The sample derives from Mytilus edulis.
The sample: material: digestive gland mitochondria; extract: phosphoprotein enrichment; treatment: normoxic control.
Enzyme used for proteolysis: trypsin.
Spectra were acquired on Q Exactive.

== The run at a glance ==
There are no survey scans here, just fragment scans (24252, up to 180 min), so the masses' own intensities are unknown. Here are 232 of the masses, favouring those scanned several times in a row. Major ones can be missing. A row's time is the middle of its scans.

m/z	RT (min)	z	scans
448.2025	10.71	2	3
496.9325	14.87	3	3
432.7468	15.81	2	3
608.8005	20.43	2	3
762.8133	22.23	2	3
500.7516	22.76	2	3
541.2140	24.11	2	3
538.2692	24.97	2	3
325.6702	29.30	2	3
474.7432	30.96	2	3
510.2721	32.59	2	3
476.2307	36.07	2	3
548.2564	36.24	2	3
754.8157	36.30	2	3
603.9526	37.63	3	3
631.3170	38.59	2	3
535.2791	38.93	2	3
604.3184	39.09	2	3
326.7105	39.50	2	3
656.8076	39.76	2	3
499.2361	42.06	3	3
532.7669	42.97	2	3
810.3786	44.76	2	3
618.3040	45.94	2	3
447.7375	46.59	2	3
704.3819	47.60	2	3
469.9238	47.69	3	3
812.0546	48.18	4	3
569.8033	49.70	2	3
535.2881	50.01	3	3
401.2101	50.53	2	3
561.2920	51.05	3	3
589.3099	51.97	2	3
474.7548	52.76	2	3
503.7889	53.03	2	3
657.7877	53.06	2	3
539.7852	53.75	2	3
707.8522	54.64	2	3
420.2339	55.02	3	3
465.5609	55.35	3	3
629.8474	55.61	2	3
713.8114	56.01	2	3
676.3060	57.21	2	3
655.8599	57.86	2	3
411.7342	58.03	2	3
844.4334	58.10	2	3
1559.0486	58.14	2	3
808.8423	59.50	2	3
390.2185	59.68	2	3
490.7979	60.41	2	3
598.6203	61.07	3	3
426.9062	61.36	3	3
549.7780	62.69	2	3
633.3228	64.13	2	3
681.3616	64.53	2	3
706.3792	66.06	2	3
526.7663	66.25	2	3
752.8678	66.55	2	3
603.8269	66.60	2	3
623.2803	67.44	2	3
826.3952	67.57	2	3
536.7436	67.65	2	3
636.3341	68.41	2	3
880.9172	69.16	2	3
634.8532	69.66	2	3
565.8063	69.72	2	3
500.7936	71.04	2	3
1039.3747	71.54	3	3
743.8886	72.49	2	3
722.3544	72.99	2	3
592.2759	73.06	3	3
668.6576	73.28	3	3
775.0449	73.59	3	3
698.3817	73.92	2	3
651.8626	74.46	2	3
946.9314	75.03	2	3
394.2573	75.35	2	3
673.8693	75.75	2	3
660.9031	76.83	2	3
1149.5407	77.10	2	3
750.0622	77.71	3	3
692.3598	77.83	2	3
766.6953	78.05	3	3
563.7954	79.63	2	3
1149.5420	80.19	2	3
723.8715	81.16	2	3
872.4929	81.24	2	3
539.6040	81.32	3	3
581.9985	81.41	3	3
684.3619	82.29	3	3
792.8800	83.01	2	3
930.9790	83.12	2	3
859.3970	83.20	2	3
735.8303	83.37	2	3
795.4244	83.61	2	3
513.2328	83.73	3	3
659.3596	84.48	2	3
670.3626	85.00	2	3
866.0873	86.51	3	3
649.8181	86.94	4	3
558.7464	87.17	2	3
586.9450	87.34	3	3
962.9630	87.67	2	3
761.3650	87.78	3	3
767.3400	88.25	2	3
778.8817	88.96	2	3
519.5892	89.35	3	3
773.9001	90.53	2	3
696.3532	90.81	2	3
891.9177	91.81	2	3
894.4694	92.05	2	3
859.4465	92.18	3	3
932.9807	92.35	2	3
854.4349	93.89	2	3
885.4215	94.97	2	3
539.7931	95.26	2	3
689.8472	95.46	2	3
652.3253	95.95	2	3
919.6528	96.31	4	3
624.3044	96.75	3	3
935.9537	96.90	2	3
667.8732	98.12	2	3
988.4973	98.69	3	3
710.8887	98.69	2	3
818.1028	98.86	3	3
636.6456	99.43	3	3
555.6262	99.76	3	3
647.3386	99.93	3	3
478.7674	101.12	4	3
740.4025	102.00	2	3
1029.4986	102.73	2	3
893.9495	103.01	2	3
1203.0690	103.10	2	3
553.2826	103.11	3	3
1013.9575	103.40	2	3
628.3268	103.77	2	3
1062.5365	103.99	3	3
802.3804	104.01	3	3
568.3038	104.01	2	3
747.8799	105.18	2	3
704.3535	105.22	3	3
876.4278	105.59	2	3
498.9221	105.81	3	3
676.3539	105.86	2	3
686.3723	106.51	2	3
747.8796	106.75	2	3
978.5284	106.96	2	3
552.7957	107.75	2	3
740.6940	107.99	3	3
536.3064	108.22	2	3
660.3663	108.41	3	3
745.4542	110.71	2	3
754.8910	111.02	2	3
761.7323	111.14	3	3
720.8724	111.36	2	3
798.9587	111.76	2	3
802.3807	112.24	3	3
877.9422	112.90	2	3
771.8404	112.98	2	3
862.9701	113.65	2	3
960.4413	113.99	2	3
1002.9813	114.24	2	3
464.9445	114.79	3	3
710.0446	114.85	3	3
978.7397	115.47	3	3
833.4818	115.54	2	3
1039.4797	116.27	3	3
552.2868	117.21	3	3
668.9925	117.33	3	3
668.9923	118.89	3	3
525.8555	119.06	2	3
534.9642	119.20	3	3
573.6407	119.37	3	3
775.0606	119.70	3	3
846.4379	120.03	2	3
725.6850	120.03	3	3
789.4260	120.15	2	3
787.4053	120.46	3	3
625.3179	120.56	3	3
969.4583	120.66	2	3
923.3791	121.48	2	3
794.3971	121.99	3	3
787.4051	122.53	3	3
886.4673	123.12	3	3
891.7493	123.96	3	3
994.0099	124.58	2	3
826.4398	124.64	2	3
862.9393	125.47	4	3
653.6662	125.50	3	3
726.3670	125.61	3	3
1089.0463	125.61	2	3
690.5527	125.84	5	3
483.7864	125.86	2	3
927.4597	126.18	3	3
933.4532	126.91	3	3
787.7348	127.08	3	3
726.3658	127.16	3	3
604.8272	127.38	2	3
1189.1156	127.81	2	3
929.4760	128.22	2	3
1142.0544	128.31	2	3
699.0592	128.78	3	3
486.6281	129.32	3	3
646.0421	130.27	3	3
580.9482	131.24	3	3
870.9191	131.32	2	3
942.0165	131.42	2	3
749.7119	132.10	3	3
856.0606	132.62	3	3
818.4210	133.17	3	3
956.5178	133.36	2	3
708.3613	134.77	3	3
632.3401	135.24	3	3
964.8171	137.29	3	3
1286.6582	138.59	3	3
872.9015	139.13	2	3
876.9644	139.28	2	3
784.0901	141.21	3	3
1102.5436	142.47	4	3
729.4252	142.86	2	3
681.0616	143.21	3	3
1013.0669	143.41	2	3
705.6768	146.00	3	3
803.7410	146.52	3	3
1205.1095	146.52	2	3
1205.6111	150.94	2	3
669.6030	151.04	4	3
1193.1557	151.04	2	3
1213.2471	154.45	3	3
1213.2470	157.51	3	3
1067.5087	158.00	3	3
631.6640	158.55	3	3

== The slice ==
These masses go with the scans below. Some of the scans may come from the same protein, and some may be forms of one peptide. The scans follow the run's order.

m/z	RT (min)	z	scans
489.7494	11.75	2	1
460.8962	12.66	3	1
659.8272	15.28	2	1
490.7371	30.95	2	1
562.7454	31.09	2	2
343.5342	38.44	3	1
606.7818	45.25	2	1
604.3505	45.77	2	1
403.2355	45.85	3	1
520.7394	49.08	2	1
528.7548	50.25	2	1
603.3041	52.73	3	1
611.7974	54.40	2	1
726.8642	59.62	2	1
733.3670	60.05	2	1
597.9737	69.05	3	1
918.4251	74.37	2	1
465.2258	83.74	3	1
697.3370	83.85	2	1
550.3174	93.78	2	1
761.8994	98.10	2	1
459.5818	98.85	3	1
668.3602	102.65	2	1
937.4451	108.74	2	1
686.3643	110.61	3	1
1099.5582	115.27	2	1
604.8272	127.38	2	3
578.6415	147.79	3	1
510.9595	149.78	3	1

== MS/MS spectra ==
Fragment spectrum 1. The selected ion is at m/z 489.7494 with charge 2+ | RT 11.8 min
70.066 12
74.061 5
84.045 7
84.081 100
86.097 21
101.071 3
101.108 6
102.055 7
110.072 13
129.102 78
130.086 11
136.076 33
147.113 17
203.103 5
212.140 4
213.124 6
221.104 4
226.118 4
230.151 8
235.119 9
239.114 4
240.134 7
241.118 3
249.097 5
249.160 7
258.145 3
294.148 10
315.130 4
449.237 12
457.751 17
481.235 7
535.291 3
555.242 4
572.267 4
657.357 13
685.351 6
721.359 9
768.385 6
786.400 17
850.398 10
Sequence: KEADQLM(ox)K
Chance of being right: 0.99
What each peak is:
m/z 147.113: y1
m/z 294.148: y2
m/z 535.291: y4
m/z 721.359: y6
m/z 850.398: y7
m/z 258.145: b2
m/z 572.267: b5
m/z 685.351: b6
m/z 129.102: y1-18
m/z 130.086: y1-17
m/z 786.400: y7-64
m/z 240.134: b2-18
m/z 241.118: b2-17
m/z 555.242: b5-17
m/z 768.385: b7-64
m/z 101.108: a1
m/z 230.151: a2
m/z 657.357: a6
m/z 457.751: parent-64^2+
m/z 481.235: parent-17^2+
m/z 315.130: int ADQ
m/z 84.045: imm. E-18
m/z 84.081: imm. K-17
m/z 86.097: imm. L/I
m/z 101.071: imm. Q
m/z 102.055: imm. E

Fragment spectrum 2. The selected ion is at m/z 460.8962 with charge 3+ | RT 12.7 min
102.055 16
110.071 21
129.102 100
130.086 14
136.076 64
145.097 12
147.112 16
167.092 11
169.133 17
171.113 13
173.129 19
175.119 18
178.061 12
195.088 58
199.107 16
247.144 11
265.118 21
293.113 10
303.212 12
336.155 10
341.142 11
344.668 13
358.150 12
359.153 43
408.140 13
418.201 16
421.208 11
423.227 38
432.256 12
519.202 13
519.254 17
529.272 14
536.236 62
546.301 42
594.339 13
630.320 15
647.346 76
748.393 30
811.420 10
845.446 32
Sequence: KYEDPTTNERK
Chance of being right: 0.99
What each peak is:
m/z 147.112: y1
m/z 303.212: y2
m/z 432.256: y3
m/z 546.301: y4
m/z 647.346: y5
m/z 748.393: y6
m/z 845.446: y7
m/z 423.227: y7^2+
m/z 421.208: b3
m/z 536.236: b4
m/z 129.102: y1-18
m/z 130.086: y1-17
m/z 529.272: y4-17
m/z 630.320: y5-17
m/z 171.113: int PT-28
m/z 199.107: int PT
m/z 265.118: int YE-28
m/z 293.113: int YE
m/z 408.140: int YED
m/z 102.055: imm. E
m/z 136.076: imm. Y

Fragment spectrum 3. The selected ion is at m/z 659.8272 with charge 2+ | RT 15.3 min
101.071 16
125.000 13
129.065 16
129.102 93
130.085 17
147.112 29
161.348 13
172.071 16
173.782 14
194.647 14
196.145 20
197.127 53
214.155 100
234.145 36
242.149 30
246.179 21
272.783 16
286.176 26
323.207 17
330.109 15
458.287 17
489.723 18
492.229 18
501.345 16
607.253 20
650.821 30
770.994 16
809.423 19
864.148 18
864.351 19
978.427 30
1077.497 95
Sequence: QIVNEKDEESK
Chance of being right: 0.99
What each peak is:
m/z 147.112: y1
m/z 234.145: y2
m/z 492.229: y4
m/z 607.253: y5
m/z 978.427: y8
m/z 489.723: y8^2+
m/z 1077.497: y9
m/z 242.149: b2
m/z 129.102: y1-18
m/z 130.085: y1-17
m/z 323.207: b3-18
m/z 809.423: b7-18
m/z 101.071: a1
m/z 214.155: a2
m/z 650.821: parent-18^2+

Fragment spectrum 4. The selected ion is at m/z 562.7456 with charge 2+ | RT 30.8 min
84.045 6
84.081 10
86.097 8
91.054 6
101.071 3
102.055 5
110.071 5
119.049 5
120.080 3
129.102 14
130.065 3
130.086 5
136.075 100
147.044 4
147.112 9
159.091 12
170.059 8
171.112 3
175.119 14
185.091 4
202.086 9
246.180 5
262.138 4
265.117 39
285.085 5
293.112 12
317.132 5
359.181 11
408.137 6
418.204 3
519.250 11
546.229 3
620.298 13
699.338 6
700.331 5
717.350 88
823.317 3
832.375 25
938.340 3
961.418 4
Sequence: YEDPTTNER
Chance of being right: 0.99
What each peak is:
m/z 175.119: y1
m/z 418.204: y3
m/z 519.250: y4
m/z 620.298: y5
m/z 717.350: y6
m/z 359.181: y6^2+
m/z 832.375: y7
m/z 961.418: y8
m/z 293.112: b2
m/z 408.137: b3
m/z 699.338: y6-18
m/z 265.117: a2
m/z 84.045: imm. E-18
m/z 102.055: imm. E
m/z 136.075: imm. Y

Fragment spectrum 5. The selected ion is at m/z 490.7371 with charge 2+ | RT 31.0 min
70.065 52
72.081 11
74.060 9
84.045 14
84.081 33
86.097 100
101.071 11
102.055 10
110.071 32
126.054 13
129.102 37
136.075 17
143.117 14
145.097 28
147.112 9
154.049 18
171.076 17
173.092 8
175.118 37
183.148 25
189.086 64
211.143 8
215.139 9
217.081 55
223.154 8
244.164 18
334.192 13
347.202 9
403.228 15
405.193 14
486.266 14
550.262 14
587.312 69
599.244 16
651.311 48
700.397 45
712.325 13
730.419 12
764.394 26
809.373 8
Sequence: SEITM(ox)VER
Chance of being right: 0.90
What each peak is:
m/z 175.118: y1
m/z 403.228: y3
m/z 550.262: y4
m/z 651.311: y5
m/z 764.394: y6
m/z 217.081: b2
m/z 486.266: y4-64
m/z 587.312: y5-64
m/z 700.397: y6-64
m/z 189.086: a2
m/z 72.081: imm. V
m/z 74.060: imm. T
m/z 84.045: imm. E-18
m/z 86.097: imm. L/I
m/z 102.055: imm. E

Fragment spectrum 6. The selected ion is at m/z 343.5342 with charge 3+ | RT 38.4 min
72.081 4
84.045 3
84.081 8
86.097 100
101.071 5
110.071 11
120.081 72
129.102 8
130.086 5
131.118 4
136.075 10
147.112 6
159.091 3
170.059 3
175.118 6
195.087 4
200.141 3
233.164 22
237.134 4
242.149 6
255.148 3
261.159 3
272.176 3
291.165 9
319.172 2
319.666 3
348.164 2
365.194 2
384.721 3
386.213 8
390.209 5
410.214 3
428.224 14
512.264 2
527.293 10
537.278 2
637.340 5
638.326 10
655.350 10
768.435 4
Sequence: IFLQVHGSK
Chance of being right: 0.99
What each peak is:
m/z 147.112: y1
m/z 291.165: y3
m/z 428.224: y4
m/z 527.293: y5
m/z 655.350: y6
m/z 768.435: y7
m/z 384.721: y7^2+
m/z 261.159: b2
m/z 129.102: y1-18
m/z 130.086: y1-17
m/z 410.214: y4-18
m/z 255.148: y5-18^2+
m/z 637.340: y6-18
m/z 638.326: y6-17
m/z 319.172: y6-18^2+
m/z 319.666: y6-17^2+
m/z 233.164: a2
m/z 195.087: int HG
m/z 237.134: int VH
m/z 242.149: int LQ
m/z 365.194: int QVH
m/z 72.081: imm. V
m/z 84.045: imm. Q-17
m/z 84.081: imm. K-17
m/z 86.097: imm. L/I
m/z 101.071: imm. Q
m/z 110.071: imm. H
m/z 120.081: imm. F

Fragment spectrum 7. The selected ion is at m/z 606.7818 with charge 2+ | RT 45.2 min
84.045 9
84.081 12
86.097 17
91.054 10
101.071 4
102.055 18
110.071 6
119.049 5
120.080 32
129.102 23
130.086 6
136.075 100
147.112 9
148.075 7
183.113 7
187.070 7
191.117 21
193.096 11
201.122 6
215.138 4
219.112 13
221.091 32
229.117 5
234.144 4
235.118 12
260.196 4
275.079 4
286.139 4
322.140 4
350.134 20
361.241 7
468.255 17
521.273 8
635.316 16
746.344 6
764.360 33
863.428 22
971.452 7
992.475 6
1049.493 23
Sequence: YGEVENC(cam)TLK
Chance of being right: 0.99
What each peak is:
m/z 147.112: y1
m/z 260.196: y2
m/z 361.241: y3
m/z 521.273: y4
m/z 635.316: y5
m/z 764.360: y6
m/z 863.428: y7
m/z 992.475: y8
m/z 1049.493: y9
m/z 221.091: b2
m/z 350.134: b3
m/z 129.102: y1-18
m/z 130.086: y1-17
m/z 746.344: y6-18
m/z 193.096: a2
m/z 322.140: a3
m/z 187.070: int GE
m/z 201.122: int EV-28
m/z 215.138: int TL
m/z 229.117: int EV
m/z 275.079: int NC(cam)
m/z 286.139: int GEV
m/z 84.045: imm. E-18
m/z 84.081: imm. K-17
m/z 86.097: imm. L/I
m/z 102.055: imm. E
m/z 136.075: imm. Y

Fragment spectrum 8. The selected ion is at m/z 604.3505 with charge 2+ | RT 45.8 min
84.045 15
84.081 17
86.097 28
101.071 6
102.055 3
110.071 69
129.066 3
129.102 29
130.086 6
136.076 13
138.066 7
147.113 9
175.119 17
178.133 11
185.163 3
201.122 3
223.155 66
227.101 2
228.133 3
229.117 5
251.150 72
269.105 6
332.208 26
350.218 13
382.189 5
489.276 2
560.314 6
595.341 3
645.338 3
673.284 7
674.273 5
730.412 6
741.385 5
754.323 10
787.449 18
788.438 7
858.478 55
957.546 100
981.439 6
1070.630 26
Sequence: HLVAGGIAGAVSR
Chance of being right: 0.99
What each peak is:
m/z 175.119: y1
m/z 489.276: y5
m/z 560.314: y6
m/z 730.412: y8
m/z 858.478: y10
m/z 957.546: y11
m/z 1070.630: y12
m/z 251.150: b2
m/z 350.218: b3
m/z 332.208: b3-18
m/z 223.155: a2
m/z 595.341: parent-18^2+
m/z 101.071: int AG-28
m/z 129.066: int AG
m/z 228.133: int VAG
m/z 86.097: imm. L/I
m/z 110.071: imm. H

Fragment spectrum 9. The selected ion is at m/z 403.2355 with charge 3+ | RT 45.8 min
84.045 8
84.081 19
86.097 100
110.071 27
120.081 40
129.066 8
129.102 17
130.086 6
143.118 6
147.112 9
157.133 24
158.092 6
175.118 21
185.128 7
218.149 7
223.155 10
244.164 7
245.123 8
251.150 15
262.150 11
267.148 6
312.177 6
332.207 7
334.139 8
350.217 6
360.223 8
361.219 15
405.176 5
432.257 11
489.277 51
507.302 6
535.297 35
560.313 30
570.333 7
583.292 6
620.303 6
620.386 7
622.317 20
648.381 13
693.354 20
Same neutral mass as scan 8, in a different charge state and at about the same time. The peaks in common include that scan's b2, b3, y1, y5 and y6.
Sequence: HLVAGGIAGAVSR
Chance of being right: 0.99
What each peak is:
m/z 175.118: y1
m/z 262.150: y2
m/z 361.219: y3
m/z 432.257: y4
m/z 489.277: y5
m/z 560.313: y6
m/z 251.150: b2
m/z 350.217: b3
m/z 535.297: b6
m/z 648.381: b7
m/z 158.092: y1-17
m/z 245.123: y2-17
m/z 332.207: b3-18
m/z 223.155: a2
m/z 507.302: a6
m/z 620.386: a7
m/z 129.066: int AG
m/z 157.133: int IA-28
m/z 185.128: int IA
m/z 86.097: imm. L/I
m/z 110.071: imm. H

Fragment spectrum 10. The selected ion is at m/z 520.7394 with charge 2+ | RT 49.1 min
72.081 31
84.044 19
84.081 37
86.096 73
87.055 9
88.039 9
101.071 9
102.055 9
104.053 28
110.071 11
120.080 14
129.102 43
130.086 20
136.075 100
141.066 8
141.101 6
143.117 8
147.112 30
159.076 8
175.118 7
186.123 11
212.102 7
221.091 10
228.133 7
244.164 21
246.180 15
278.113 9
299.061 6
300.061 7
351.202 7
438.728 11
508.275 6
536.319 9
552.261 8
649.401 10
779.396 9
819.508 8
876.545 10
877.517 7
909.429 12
Sequence: MGSQEFDVK
Chance of being right: 0.99
What each peak is:
m/z 147.112: y1
m/z 246.180: y2
m/z 508.275: y4
m/z 909.429: y8
m/z 129.102: y1-18
m/z 130.086: y1-17
m/z 72.081: imm. V
m/z 84.044: imm. E-18
m/z 84.081: imm. K-17
m/z 88.039: imm. D
m/z 101.071: imm. Q
m/z 102.055: imm. E
m/z 104.053: imm. M
m/z 120.080: imm. F

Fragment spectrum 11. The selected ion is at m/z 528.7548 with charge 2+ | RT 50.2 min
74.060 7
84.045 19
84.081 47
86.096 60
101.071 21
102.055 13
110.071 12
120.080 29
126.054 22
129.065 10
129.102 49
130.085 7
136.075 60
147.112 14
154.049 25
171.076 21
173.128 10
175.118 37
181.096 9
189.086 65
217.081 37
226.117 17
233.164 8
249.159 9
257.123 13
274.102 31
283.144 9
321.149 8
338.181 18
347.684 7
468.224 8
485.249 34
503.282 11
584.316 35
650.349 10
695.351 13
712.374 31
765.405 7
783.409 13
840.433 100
Sequence: SEGAQVFYR
Chance of being right: 0.90
What each peak is:
m/z 175.118: y1
m/z 338.181: y2
m/z 485.249: y3
m/z 584.316: y4
m/z 712.374: y5
m/z 783.409: y6
m/z 840.433: y7
m/z 217.081: b2
m/z 274.102: b3
m/z 468.224: y3-17
m/z 695.351: y5-17
m/z 189.086: a2
m/z 129.065: int GA
m/z 257.123: int GAQ
m/z 84.045: imm. E-18
m/z 101.071: imm. Q
m/z 102.055: imm. E
m/z 120.080: imm. F
m/z 136.075: imm. Y

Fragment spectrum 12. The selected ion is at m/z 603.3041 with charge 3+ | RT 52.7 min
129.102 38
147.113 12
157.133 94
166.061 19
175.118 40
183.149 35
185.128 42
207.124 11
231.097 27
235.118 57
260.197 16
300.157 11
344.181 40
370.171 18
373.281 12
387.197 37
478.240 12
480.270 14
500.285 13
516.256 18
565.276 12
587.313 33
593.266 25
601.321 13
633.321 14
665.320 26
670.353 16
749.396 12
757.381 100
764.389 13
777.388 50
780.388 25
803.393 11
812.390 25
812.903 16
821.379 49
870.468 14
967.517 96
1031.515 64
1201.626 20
Sequence: ALDDKPHPISM(ox)SLPDR
Chance of being right: 0.99
What each peak is:
m/z 175.118: y1
m/z 387.197: y3
m/z 500.285: y4
m/z 587.313: y5
m/z 821.379: y7
m/z 1031.515: y9
m/z 516.256: y9^2+
m/z 633.321: y11^2+
m/z 812.390: y14^2+
m/z 185.128: b2
m/z 300.157: b3
m/z 777.388: b7
m/z 370.171: y3-17
m/z 670.353: y6-64
m/z 757.381: y7-64
m/z 870.468: y8-64
m/z 967.517: y9-64
m/z 1201.626: y11-64
m/z 601.321: y11-64^2+
m/z 780.388: y14-64^2+
m/z 803.393: y14-18^2+
m/z 157.133: a2
m/z 749.396: a7
m/z 207.124: int PH-28
m/z 235.118: int PH
m/z 478.240: int DKPH

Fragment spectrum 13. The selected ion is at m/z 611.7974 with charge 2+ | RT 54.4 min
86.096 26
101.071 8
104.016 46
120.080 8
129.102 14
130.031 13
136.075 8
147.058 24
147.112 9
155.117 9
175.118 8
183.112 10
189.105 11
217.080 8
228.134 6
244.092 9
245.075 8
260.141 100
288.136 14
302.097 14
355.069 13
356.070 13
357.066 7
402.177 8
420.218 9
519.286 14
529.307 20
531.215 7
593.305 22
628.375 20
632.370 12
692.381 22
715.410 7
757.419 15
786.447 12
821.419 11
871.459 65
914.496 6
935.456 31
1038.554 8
Sequence: C(pam)INEVTLM(ox)GR
Chance of being right: 0.60
What each peak is:
m/z 175.118: y1
m/z 593.305: y5
m/z 692.381: y6
m/z 821.419: y7
m/z 935.456: y8
m/z 288.136: b2
m/z 402.177: b3
m/z 531.215: b4
m/z 529.307: y5-64
m/z 628.375: y6-64
m/z 757.419: y7-64
m/z 871.459: y8-64
m/z 147.058: a1
m/z 260.141: a2
m/z 228.134: int IN
m/z 244.092: int NE
m/z 86.096: imm. L/I

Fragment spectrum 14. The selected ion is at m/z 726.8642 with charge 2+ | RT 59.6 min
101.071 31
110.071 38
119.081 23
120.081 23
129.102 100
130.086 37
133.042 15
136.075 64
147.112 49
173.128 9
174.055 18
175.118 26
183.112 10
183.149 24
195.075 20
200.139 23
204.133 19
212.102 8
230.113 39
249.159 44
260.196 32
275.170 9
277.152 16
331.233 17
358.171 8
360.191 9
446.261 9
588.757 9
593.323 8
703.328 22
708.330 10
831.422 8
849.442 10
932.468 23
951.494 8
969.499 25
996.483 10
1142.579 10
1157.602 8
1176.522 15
Sequence: TQQVM(ox)QGAFDIAK
Chance of being right: 0.99
What each peak is:
m/z 147.112: y1
m/z 331.233: y3
m/z 446.261: y4
m/z 593.323: y5
m/z 849.442: y8
m/z 996.483: y9
m/z 230.113: b2
m/z 358.171: b3
m/z 129.102: y1-18
m/z 130.086: y1-17
m/z 200.139: y2-18
m/z 212.102: b2-18
m/z 101.071: imm. Q
m/z 120.081: imm. F

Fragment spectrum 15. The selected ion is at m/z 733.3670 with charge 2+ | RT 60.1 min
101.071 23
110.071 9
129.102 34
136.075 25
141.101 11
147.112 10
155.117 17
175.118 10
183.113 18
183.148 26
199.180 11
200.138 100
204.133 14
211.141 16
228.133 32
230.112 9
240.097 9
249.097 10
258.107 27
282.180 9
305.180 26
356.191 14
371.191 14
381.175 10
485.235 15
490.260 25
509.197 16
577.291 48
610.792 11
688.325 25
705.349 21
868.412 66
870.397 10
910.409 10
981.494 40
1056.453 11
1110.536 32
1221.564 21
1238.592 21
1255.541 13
Sequence: NIQELYQSGQTGK
Chance of being right: 0.99
What each peak is:
m/z 147.112: y1
m/z 204.133: y2
m/z 305.180: y3
m/z 490.260: y5
m/z 577.291: y6
m/z 705.349: y7
m/z 868.412: y8
m/z 981.494: y9
m/z 1110.536: y10
m/z 1238.592: y11
m/z 228.133: b2
m/z 356.191: b3
m/z 485.235: b4
m/z 129.102: y1-18
m/z 688.325: y7-17
m/z 1221.564: y11-17
m/z 610.792: y11-18^2+
m/z 200.138: a2
m/z 230.112: int QT
m/z 240.097: int QE-18
m/z 258.107: int QE
m/z 371.191: int IQE
m/z 101.071: imm. Q
m/z 136.075: imm. Y

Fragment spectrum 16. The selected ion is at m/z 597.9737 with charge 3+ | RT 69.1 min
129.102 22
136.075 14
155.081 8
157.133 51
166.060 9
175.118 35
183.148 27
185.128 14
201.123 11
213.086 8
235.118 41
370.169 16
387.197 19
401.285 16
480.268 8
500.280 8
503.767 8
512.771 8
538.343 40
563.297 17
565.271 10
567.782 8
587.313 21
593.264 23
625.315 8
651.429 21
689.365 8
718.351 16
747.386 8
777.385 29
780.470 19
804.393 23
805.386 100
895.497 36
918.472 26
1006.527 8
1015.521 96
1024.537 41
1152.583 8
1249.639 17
Against scan 12, this peptide measures about 15.99 Da lighter. Shared peaks include scan 12's b2, b7, y1, y3, y4 and y5. Moved by the same mass, divided by the ion's charge: that scan's y7 to 805.386, y9 to 1015.521, y11^2+ to 625.315, y14^2+ to 804.393.
Sequence: ALDDKPHPISMSLPDR
Chance of being right: 0.99
What each peak is:
m/z 175.118: y1
m/z 387.197: y3
m/z 500.280: y4
m/z 587.313: y5
m/z 718.351: y6
m/z 805.386: y7
m/z 918.472: y8
m/z 1015.521: y9
m/z 1152.583: y10
m/z 1249.639: y11
m/z 625.315: y11^2+
m/z 689.365: y12^2+
m/z 804.393: y14^2+
m/z 185.128: b2
m/z 777.385: b7
m/z 370.169: y3-17
m/z 567.782: y10-18^2+
m/z 157.133: a2
m/z 201.123: int IS
m/z 213.086: int PD
m/z 235.118: int PH

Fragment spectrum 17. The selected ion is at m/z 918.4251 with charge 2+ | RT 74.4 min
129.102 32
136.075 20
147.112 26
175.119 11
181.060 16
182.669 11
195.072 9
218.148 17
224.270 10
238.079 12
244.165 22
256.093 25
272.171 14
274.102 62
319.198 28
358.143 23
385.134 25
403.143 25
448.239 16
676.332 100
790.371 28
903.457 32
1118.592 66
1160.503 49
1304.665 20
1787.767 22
Sequence: (ac)-SSGEEDASKLNPMETAK
Chance of being right: 0.90
What each peak is:
m/z 147.112: y1
m/z 218.148: y2
m/z 319.198: y3
m/z 448.239: y4
m/z 676.332: y6
m/z 790.371: y7
m/z 903.457: y8
m/z 1118.592: y10
m/z 1304.665: y12
m/z 274.102: b3
m/z 403.143: b4
m/z 1160.503: b11
m/z 129.102: y1-18
m/z 256.093: b3-18
m/z 385.134: b4-18
m/z 358.143: int PME

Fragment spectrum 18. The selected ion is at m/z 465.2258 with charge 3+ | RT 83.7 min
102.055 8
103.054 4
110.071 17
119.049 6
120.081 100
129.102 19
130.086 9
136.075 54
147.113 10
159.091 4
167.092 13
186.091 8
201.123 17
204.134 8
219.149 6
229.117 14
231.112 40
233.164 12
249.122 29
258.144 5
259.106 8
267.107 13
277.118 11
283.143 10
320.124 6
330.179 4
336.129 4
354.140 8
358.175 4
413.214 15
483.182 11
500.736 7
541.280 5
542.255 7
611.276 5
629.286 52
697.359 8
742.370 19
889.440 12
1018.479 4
Sequence: EFVEFISEHEK
Chance of being right: 0.99
What each peak is:
m/z 147.113: y1
m/z 413.214: y3
m/z 542.255: y4
m/z 629.286: y5
m/z 742.370: y6
m/z 889.440: y7
m/z 1018.479: y8
m/z 277.118: b2
m/z 129.102: y1-18
m/z 130.086: y1-17
m/z 258.144: y2-18
m/z 611.276: y5-18
m/z 500.736: y8-18^2+
m/z 259.106: b2-18
m/z 358.175: b3-18
m/z 102.055: a1
m/z 249.122: a2
m/z 201.123: int IS
m/z 229.117: int VE
m/z 267.107: int EH
m/z 336.129: int SEH-18
m/z 354.140: int SEH
m/z 483.182: int SEHE
m/z 110.071: imm. H
m/z 120.081: imm. F

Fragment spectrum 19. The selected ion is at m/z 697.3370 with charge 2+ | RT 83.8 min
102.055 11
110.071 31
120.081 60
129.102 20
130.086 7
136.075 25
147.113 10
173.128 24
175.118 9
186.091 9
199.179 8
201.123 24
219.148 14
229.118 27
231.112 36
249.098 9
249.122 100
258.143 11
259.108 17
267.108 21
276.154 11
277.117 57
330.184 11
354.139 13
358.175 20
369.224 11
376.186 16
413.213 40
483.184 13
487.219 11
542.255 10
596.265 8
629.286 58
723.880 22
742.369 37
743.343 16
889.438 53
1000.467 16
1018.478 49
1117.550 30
The same neutral mass as scan 18, at another charge and at about the same time. Shared peaks include scan 18's b2, y1, y3, y4, y5, y6, y7 and y8.
Sequence: EFVEFISEHEK
Chance of being right: 0.99
What each peak is:
m/z 147.113: y1
m/z 276.154: y2
m/z 413.213: y3
m/z 542.255: y4
m/z 629.286: y5
m/z 742.369: y6
m/z 889.438: y7
m/z 1018.478: y8
m/z 1117.550: y9
m/z 277.117: b2
m/z 376.186: b3
m/z 129.102: y1-18
m/z 130.086: y1-17
m/z 258.143: y2-18
m/z 1000.467: y8-18
m/z 259.108: b2-18
m/z 358.175: b3-18
m/z 487.219: b4-18
m/z 102.055: a1
m/z 249.122: a2
m/z 173.128: int IS-28
m/z 201.123: int IS
m/z 229.118: int VE
m/z 249.098: int EH-18
m/z 267.108: int EH
m/z 354.139: int SEH
m/z 483.184: int SEHE
m/z 110.071: imm. H
m/z 120.081: imm. F

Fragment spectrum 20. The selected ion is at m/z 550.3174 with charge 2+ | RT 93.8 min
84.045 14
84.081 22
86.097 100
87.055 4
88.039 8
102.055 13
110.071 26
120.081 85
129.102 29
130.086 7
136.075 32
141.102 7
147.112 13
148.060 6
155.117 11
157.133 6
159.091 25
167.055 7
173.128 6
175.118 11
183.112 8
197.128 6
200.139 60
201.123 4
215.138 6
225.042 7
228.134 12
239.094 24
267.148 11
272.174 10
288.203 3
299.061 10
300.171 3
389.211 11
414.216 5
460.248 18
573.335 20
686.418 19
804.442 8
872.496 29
Sequence: NIWLLAGGQK
Chance of being right: 0.99
What each peak is:
m/z 147.112: y1
m/z 389.211: y4
m/z 460.248: y5
m/z 573.335: y6
m/z 686.418: y7
m/z 872.496: y8
m/z 228.134: b2
m/z 414.216: b3
m/z 129.102: y1-18
m/z 130.086: y1-17
m/z 87.055: a1
m/z 200.139: a2
m/z 272.174: int IW-28
m/z 300.171: int IW
m/z 84.045: imm. Q-17
m/z 84.081: imm. K-17
m/z 86.097: imm. L/I
m/z 159.091: imm. W

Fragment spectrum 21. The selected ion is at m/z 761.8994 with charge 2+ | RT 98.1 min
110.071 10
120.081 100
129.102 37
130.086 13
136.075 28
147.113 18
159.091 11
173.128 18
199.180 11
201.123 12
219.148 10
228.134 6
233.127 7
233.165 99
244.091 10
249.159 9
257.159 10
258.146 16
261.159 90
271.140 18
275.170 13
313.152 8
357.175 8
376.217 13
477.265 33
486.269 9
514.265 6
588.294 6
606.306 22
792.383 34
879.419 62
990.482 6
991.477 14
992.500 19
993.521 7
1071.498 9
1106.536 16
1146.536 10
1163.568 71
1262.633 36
Sequence: LFVGNLSWETTQK
Chance of being right: 0.99
What each peak is:
m/z 147.113: y1
m/z 275.170: y2
m/z 376.217: y3
m/z 477.265: y4
m/z 606.306: y5
m/z 792.383: y6
m/z 879.419: y7
m/z 992.500: y8
m/z 1106.536: y9
m/z 1163.568: y10
m/z 1262.633: y11
m/z 261.159: b2
m/z 129.102: y1-18
m/z 130.086: y1-17
m/z 257.159: y2-18
m/z 258.146: y2-17
m/z 588.294: y5-18
m/z 1146.536: y10-17
m/z 514.265: b5-17
m/z 233.165: a2
m/z 173.128: int LS-28
m/z 201.123: int LS
m/z 228.134: int NL
m/z 271.140: int VGN
m/z 120.081: imm. F
m/z 159.091: imm. W

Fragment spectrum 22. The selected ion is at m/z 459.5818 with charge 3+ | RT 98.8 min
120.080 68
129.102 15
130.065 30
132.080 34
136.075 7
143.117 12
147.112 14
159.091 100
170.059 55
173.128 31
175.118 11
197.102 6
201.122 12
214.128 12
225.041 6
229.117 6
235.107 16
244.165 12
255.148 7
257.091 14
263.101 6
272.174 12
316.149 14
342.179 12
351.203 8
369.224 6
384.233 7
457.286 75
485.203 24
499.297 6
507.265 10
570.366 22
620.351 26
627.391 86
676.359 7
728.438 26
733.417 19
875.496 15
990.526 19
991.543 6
Sequence: WSIDFTGIGRPK
Chance of being right: 0.99
What each peak is:
m/z 147.112: y1
m/z 244.165: y2
m/z 457.286: y4
m/z 570.366: y5
m/z 627.391: y6
m/z 728.438: y7
m/z 990.526: y9
m/z 129.102: y1-18
m/z 173.128: int SI-28
m/z 201.122: int SI
m/z 214.128: int GR
m/z 229.117: int ID
m/z 235.107: int DF-28
m/z 263.101: int DF
m/z 316.149: int SID
m/z 384.233: int GIGR
m/z 120.080: imm. F
m/z 159.091: imm. W

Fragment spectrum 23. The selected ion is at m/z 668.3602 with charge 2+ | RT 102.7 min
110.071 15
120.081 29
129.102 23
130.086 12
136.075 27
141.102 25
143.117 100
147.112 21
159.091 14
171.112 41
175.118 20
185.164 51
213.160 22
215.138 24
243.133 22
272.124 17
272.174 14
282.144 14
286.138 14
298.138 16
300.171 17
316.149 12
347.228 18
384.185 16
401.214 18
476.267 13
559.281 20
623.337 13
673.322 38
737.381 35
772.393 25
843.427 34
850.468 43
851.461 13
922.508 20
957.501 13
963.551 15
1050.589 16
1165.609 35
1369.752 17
Sequence: AVDSLLNFETVK
Chance of being right: 0.99
What each peak is:
m/z 147.112: y1
m/z 347.228: y3
m/z 476.267: y4
m/z 623.337: y5
m/z 737.381: y6
m/z 850.468: y7
m/z 963.551: y8
m/z 1050.589: y9
m/z 1165.609: y10
m/z 171.112: b2
m/z 286.138: b3
m/z 129.102: y1-18
m/z 130.086: y1-17
m/z 843.427: b8-17
m/z 143.117: a2
m/z 298.138: int DSL-18
m/z 316.149: int DSL
m/z 120.081: imm. F

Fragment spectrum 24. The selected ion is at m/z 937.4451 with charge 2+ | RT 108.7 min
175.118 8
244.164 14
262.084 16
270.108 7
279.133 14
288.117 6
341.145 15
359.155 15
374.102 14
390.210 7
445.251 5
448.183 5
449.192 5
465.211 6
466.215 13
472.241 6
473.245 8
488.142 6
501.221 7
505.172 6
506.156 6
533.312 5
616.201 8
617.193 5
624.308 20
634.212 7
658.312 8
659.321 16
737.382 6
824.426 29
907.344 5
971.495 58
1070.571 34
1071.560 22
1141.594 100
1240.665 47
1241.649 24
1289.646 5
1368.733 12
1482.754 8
Sequence: EDM(ox)NQVAVFSLATNYR
Chance of being right: 0.99
What each peak is:
m/z 175.118: y1
m/z 624.308: y5
m/z 737.382: y6
m/z 824.426: y7
m/z 971.495: y8
m/z 1070.571: y9
m/z 1141.594: y10
m/z 1240.665: y11
m/z 1368.733: y12
m/z 1482.754: y13
m/z 506.156: b4
m/z 634.212: b5
m/z 374.102: b3-18
m/z 488.142: b4-18
m/z 616.201: b5-18
m/z 617.193: b5-17
m/z 262.084: int M(ox)N
m/z 505.172: int DM(ox)NQ

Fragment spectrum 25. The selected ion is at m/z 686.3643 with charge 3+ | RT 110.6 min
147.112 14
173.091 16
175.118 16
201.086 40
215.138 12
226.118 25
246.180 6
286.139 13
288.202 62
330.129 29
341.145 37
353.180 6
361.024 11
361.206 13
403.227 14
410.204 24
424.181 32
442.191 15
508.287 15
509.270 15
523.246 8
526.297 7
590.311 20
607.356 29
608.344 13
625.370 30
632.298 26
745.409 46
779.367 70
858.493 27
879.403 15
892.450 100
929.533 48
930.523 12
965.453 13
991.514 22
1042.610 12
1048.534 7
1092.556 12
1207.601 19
Sequence: QQIGVVPQDTVLFNDDIR
Chance of being right: 0.90
What each peak is:
m/z 175.118: y1
m/z 288.202: y2
m/z 403.227: y3
m/z 632.298: y5
m/z 779.367: y6
m/z 892.450: y7
m/z 991.514: y8
m/z 1092.556: y9
m/z 1207.601: y10
m/z 526.297: b5
m/z 625.370: b6
m/z 353.180: b3-17
m/z 410.204: b4-17
m/z 508.287: b5-18
m/z 509.270: b5-17
m/z 607.356: b6-18
m/z 608.344: b6-17
m/z 1048.534: b10-18
m/z 226.118: int PQ
m/z 341.145: int PQD
m/z 442.191: int PQDT

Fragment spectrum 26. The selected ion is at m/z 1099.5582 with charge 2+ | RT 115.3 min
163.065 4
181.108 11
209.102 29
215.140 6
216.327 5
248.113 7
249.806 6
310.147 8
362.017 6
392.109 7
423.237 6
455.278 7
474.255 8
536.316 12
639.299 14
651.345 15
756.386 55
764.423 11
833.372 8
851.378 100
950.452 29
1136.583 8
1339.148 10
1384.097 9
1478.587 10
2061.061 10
Sequence: HATIIDIGENAIVPDDFTEK
Chance of being right: 0.90
What each peak is:
m/z 639.299: y5
m/z 851.378: y7
m/z 950.452: y8
m/z 2061.061: y19
m/z 209.102: b2
m/z 310.147: b3
m/z 423.237: b4
m/z 536.316: b5
m/z 651.345: b6
m/z 764.423: b7
m/z 833.372: y7-18
m/z 181.108: a2
m/z 215.140: int TI

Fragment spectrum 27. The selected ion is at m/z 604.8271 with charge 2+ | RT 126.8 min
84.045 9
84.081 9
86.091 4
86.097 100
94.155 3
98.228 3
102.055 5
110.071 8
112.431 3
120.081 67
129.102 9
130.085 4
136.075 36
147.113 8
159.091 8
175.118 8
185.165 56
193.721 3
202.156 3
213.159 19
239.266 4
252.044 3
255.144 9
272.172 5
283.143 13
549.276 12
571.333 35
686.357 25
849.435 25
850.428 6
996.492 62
Sequence: IVFYDWLPR
Chance of being right: 0.99
What each peak is:
m/z 175.118: y1
m/z 272.172: y2
m/z 571.333: y4
m/z 686.357: y5
m/z 849.435: y6
m/z 996.492: y7
m/z 213.159: b2
m/z 255.144: y2-17
m/z 185.165: a2
m/z 86.097: imm. L/I
m/z 120.081: imm. F
m/z 136.075: imm. Y
m/z 159.091: imm. W

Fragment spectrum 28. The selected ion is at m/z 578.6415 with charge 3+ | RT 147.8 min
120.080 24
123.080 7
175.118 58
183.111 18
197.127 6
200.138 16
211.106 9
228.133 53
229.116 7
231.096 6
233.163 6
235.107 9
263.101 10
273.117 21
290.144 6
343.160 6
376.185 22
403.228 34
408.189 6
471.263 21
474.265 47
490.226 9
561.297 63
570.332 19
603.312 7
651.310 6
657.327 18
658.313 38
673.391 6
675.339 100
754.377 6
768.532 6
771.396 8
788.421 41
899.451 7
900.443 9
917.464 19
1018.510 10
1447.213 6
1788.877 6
Sequence: LNIDFLTELNSALDR
Chance of being right: 0.99
What each peak is:
m/z 175.118: y1
m/z 290.144: y2
m/z 403.228: y3
m/z 474.265: y4
m/z 561.297: y5
m/z 675.339: y6
m/z 788.421: y7
m/z 917.464: y8
m/z 1018.510: y9
m/z 228.133: b2
m/z 603.312: b5
m/z 273.117: y2-17
m/z 657.327: y6-18
m/z 658.313: y6-17
m/z 771.396: y7-17
m/z 899.451: y8-18
m/z 900.443: y8-17
m/z 211.106: b2-17
m/z 200.138: a2
m/z 229.116: int ID
m/z 231.096: int TE
m/z 235.107: int DF-28
m/z 263.101: int DF
m/z 343.160: int NID
m/z 376.185: int IDF
m/z 490.226: int NIDF
m/z 120.080: imm. F

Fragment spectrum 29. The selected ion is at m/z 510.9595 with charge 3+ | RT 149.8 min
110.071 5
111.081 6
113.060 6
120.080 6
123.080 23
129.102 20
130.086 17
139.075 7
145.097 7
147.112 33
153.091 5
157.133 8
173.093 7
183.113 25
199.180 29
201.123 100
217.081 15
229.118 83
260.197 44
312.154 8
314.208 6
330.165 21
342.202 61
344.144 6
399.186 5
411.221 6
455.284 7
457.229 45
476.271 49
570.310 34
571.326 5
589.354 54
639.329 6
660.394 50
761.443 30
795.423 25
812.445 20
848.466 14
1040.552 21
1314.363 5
Sequence: IDIIDLSTALSELK
Chance of being right: 0.99
What each peak is:
m/z 147.112: y1
m/z 260.197: y2
m/z 476.271: y4
m/z 589.354: y5
m/z 660.394: y6
m/z 761.443: y7
m/z 848.466: y8
m/z 229.118: b2
m/z 342.202: b3
m/z 455.284: b4
m/z 570.310: b5
m/z 129.102: y1-18
m/z 130.086: y1-17
m/z 201.123: a2
m/z 314.208: a3
m/z 145.097: int TA-28
m/z 173.093: int TA
m/z 217.081: int SE
m/z 312.154: int LSE-18
m/z 330.165: int LSE
m/z 457.229: int DIID

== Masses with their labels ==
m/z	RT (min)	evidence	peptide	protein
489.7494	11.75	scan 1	KEADQLM(ox)K	SLC25A23S (A0A8S3RCR9)
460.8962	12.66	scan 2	KYEDPTTNERK	Single-stranded DNA-binding protein (A0A8S3VKU0)
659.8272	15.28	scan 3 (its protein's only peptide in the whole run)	QIVNEKDEESK	Formin-like protein 1,Formin-like protein 2,Formin-like protein,Formin-like protein 3 (A0A8S3TRM0) (rests on one peptide)
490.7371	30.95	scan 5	SEITM(ox)VER	SLC25A23S (A0A8S3RCR9)
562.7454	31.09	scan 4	YEDPTTNER	Single-stranded DNA-binding protein (A0A8S3VKU0)
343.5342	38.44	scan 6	IFLQVHGSK	SLC25A23S (A0A8S3RCR9)
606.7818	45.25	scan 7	YGEVENC(cam)TLK	HNRNPABD (A0A8S3V7K9)
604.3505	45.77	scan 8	HLVAGGIAGAVSR	SLC25A23S (A0A8S3RCR9)
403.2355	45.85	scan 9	HLVAGGIAGAVSR	SLC25A23S (A0A8S3RCR9)
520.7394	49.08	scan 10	MGSQEFDVK	HNRNPABD (A0A8S3V7K9)
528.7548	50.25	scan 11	SEGAQVFYR	SLC25A23S (A0A8S3RCR9)
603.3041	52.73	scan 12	ALDDKPHPISM(ox)SLPDR	DUOX (A0A8S3TSJ0)
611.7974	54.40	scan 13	C(pam)INEVTLM(ox)GR (uncertain)	Single-stranded DNA-binding protein (A0A8S3VKU0), if the peptide is right
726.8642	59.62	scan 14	TQQVM(ox)QGAFDIAK	GIT2 (A0A8S3TUU6)
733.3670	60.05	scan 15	NIQELYQSGQTGK	GIT2 (A0A8S3TUU6)
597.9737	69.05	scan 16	ALDDKPHPISMSLPDR	DUOX (A0A8S3TSJ0)
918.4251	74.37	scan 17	(ac)-SSGEEDASKLNPMETAK	SLC25A23S (A0A8S3RCR9)
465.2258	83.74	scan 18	EFVEFISEHEK	SLC25A23S (A0A8S3RCR9)
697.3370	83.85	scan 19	EFVEFISEHEK	SLC25A23S (A0A8S3RCR9)
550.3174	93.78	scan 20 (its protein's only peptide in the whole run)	NIWLLAGGQK	Transmembrane protein 223 (A0A8S3V712) (rests on one peptide)
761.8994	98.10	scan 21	LFVGNLSWETTQK	HNRNPABD (A0A8S3V7K9)
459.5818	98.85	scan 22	WSIDFTGIGRPK	ER membrane protein complex subunit 4 (A0A8S3QWU9)
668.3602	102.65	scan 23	AVDSLLNFETVK	ATP-binding cassette sub-family B member 6 (A0A8S3V123)
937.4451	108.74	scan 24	EDM(ox)NQVAVFSLATNYR	Single-stranded DNA-binding protein (A0A8S3VKU0)
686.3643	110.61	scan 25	QQIGVVPQDTVLFNDDIR	ATP-binding cassette sub-family B member 6 (A0A8S3V123)
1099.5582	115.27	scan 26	HATIIDIGENAIVPDDFTEK	SLC25A23S (A0A8S3RCR9)
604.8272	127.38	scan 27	IVFYDWLPR	DUOX (A0A8S3TSJ0)
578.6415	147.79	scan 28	LNIDFLTELNSALDR	ECI1_2 (A0A8S3V8X7)
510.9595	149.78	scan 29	IDIIDLSTALSELK	SLC25A23S (A0A8S3RCR9)

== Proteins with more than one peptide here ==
- Scans 1, 5, 6, 8, 9, 11, 17, 18, 19, 26 and 29: 9 peptides of SLC25A23S (MEDL_18831, A0A8S3RCR9). These scans cover residues 2-18, 34-47, 74-84, 120-127, 165-184, 194-206, 217-225, 281-288 and 334-342 of its 468 residues.
- Scans 2, 4 and 24: 3 peptides of Single-stranded DNA-binding protein (MEDL_68606, A0A8S3VKU0). These scans cover residues 52-67 and 116-126 of its 164 residues. Scan 13 may belong here too.
- Scans 7, 10 and 21: 3 peptides of HNRNPABD (MEDL_62503, A0A8S3V7K9). These scans cover residues 52-64, 73-82 and 198-206 of its 590 residues.
- Scans 12, 16 and 27: 2 peptides of DUOX (MEDL_49122, A0A8S3TSJ0). These scans cover residues 196-211 and 305-313 of its 329 residues.
- Scans 14 and 15: 2 peptides of GIT2 (MEDL_49878, A0A8S3TUU6). These scans cover residues 507-519 and 579-591 of its 601 residues.
- Scans 23 and 25: 2 peptides of ATP-binding cassette sub-family B member 6 (MEDL_62644, A0A8S3V123). These scans cover residues 444-455 and 659-676 of its 841 residues.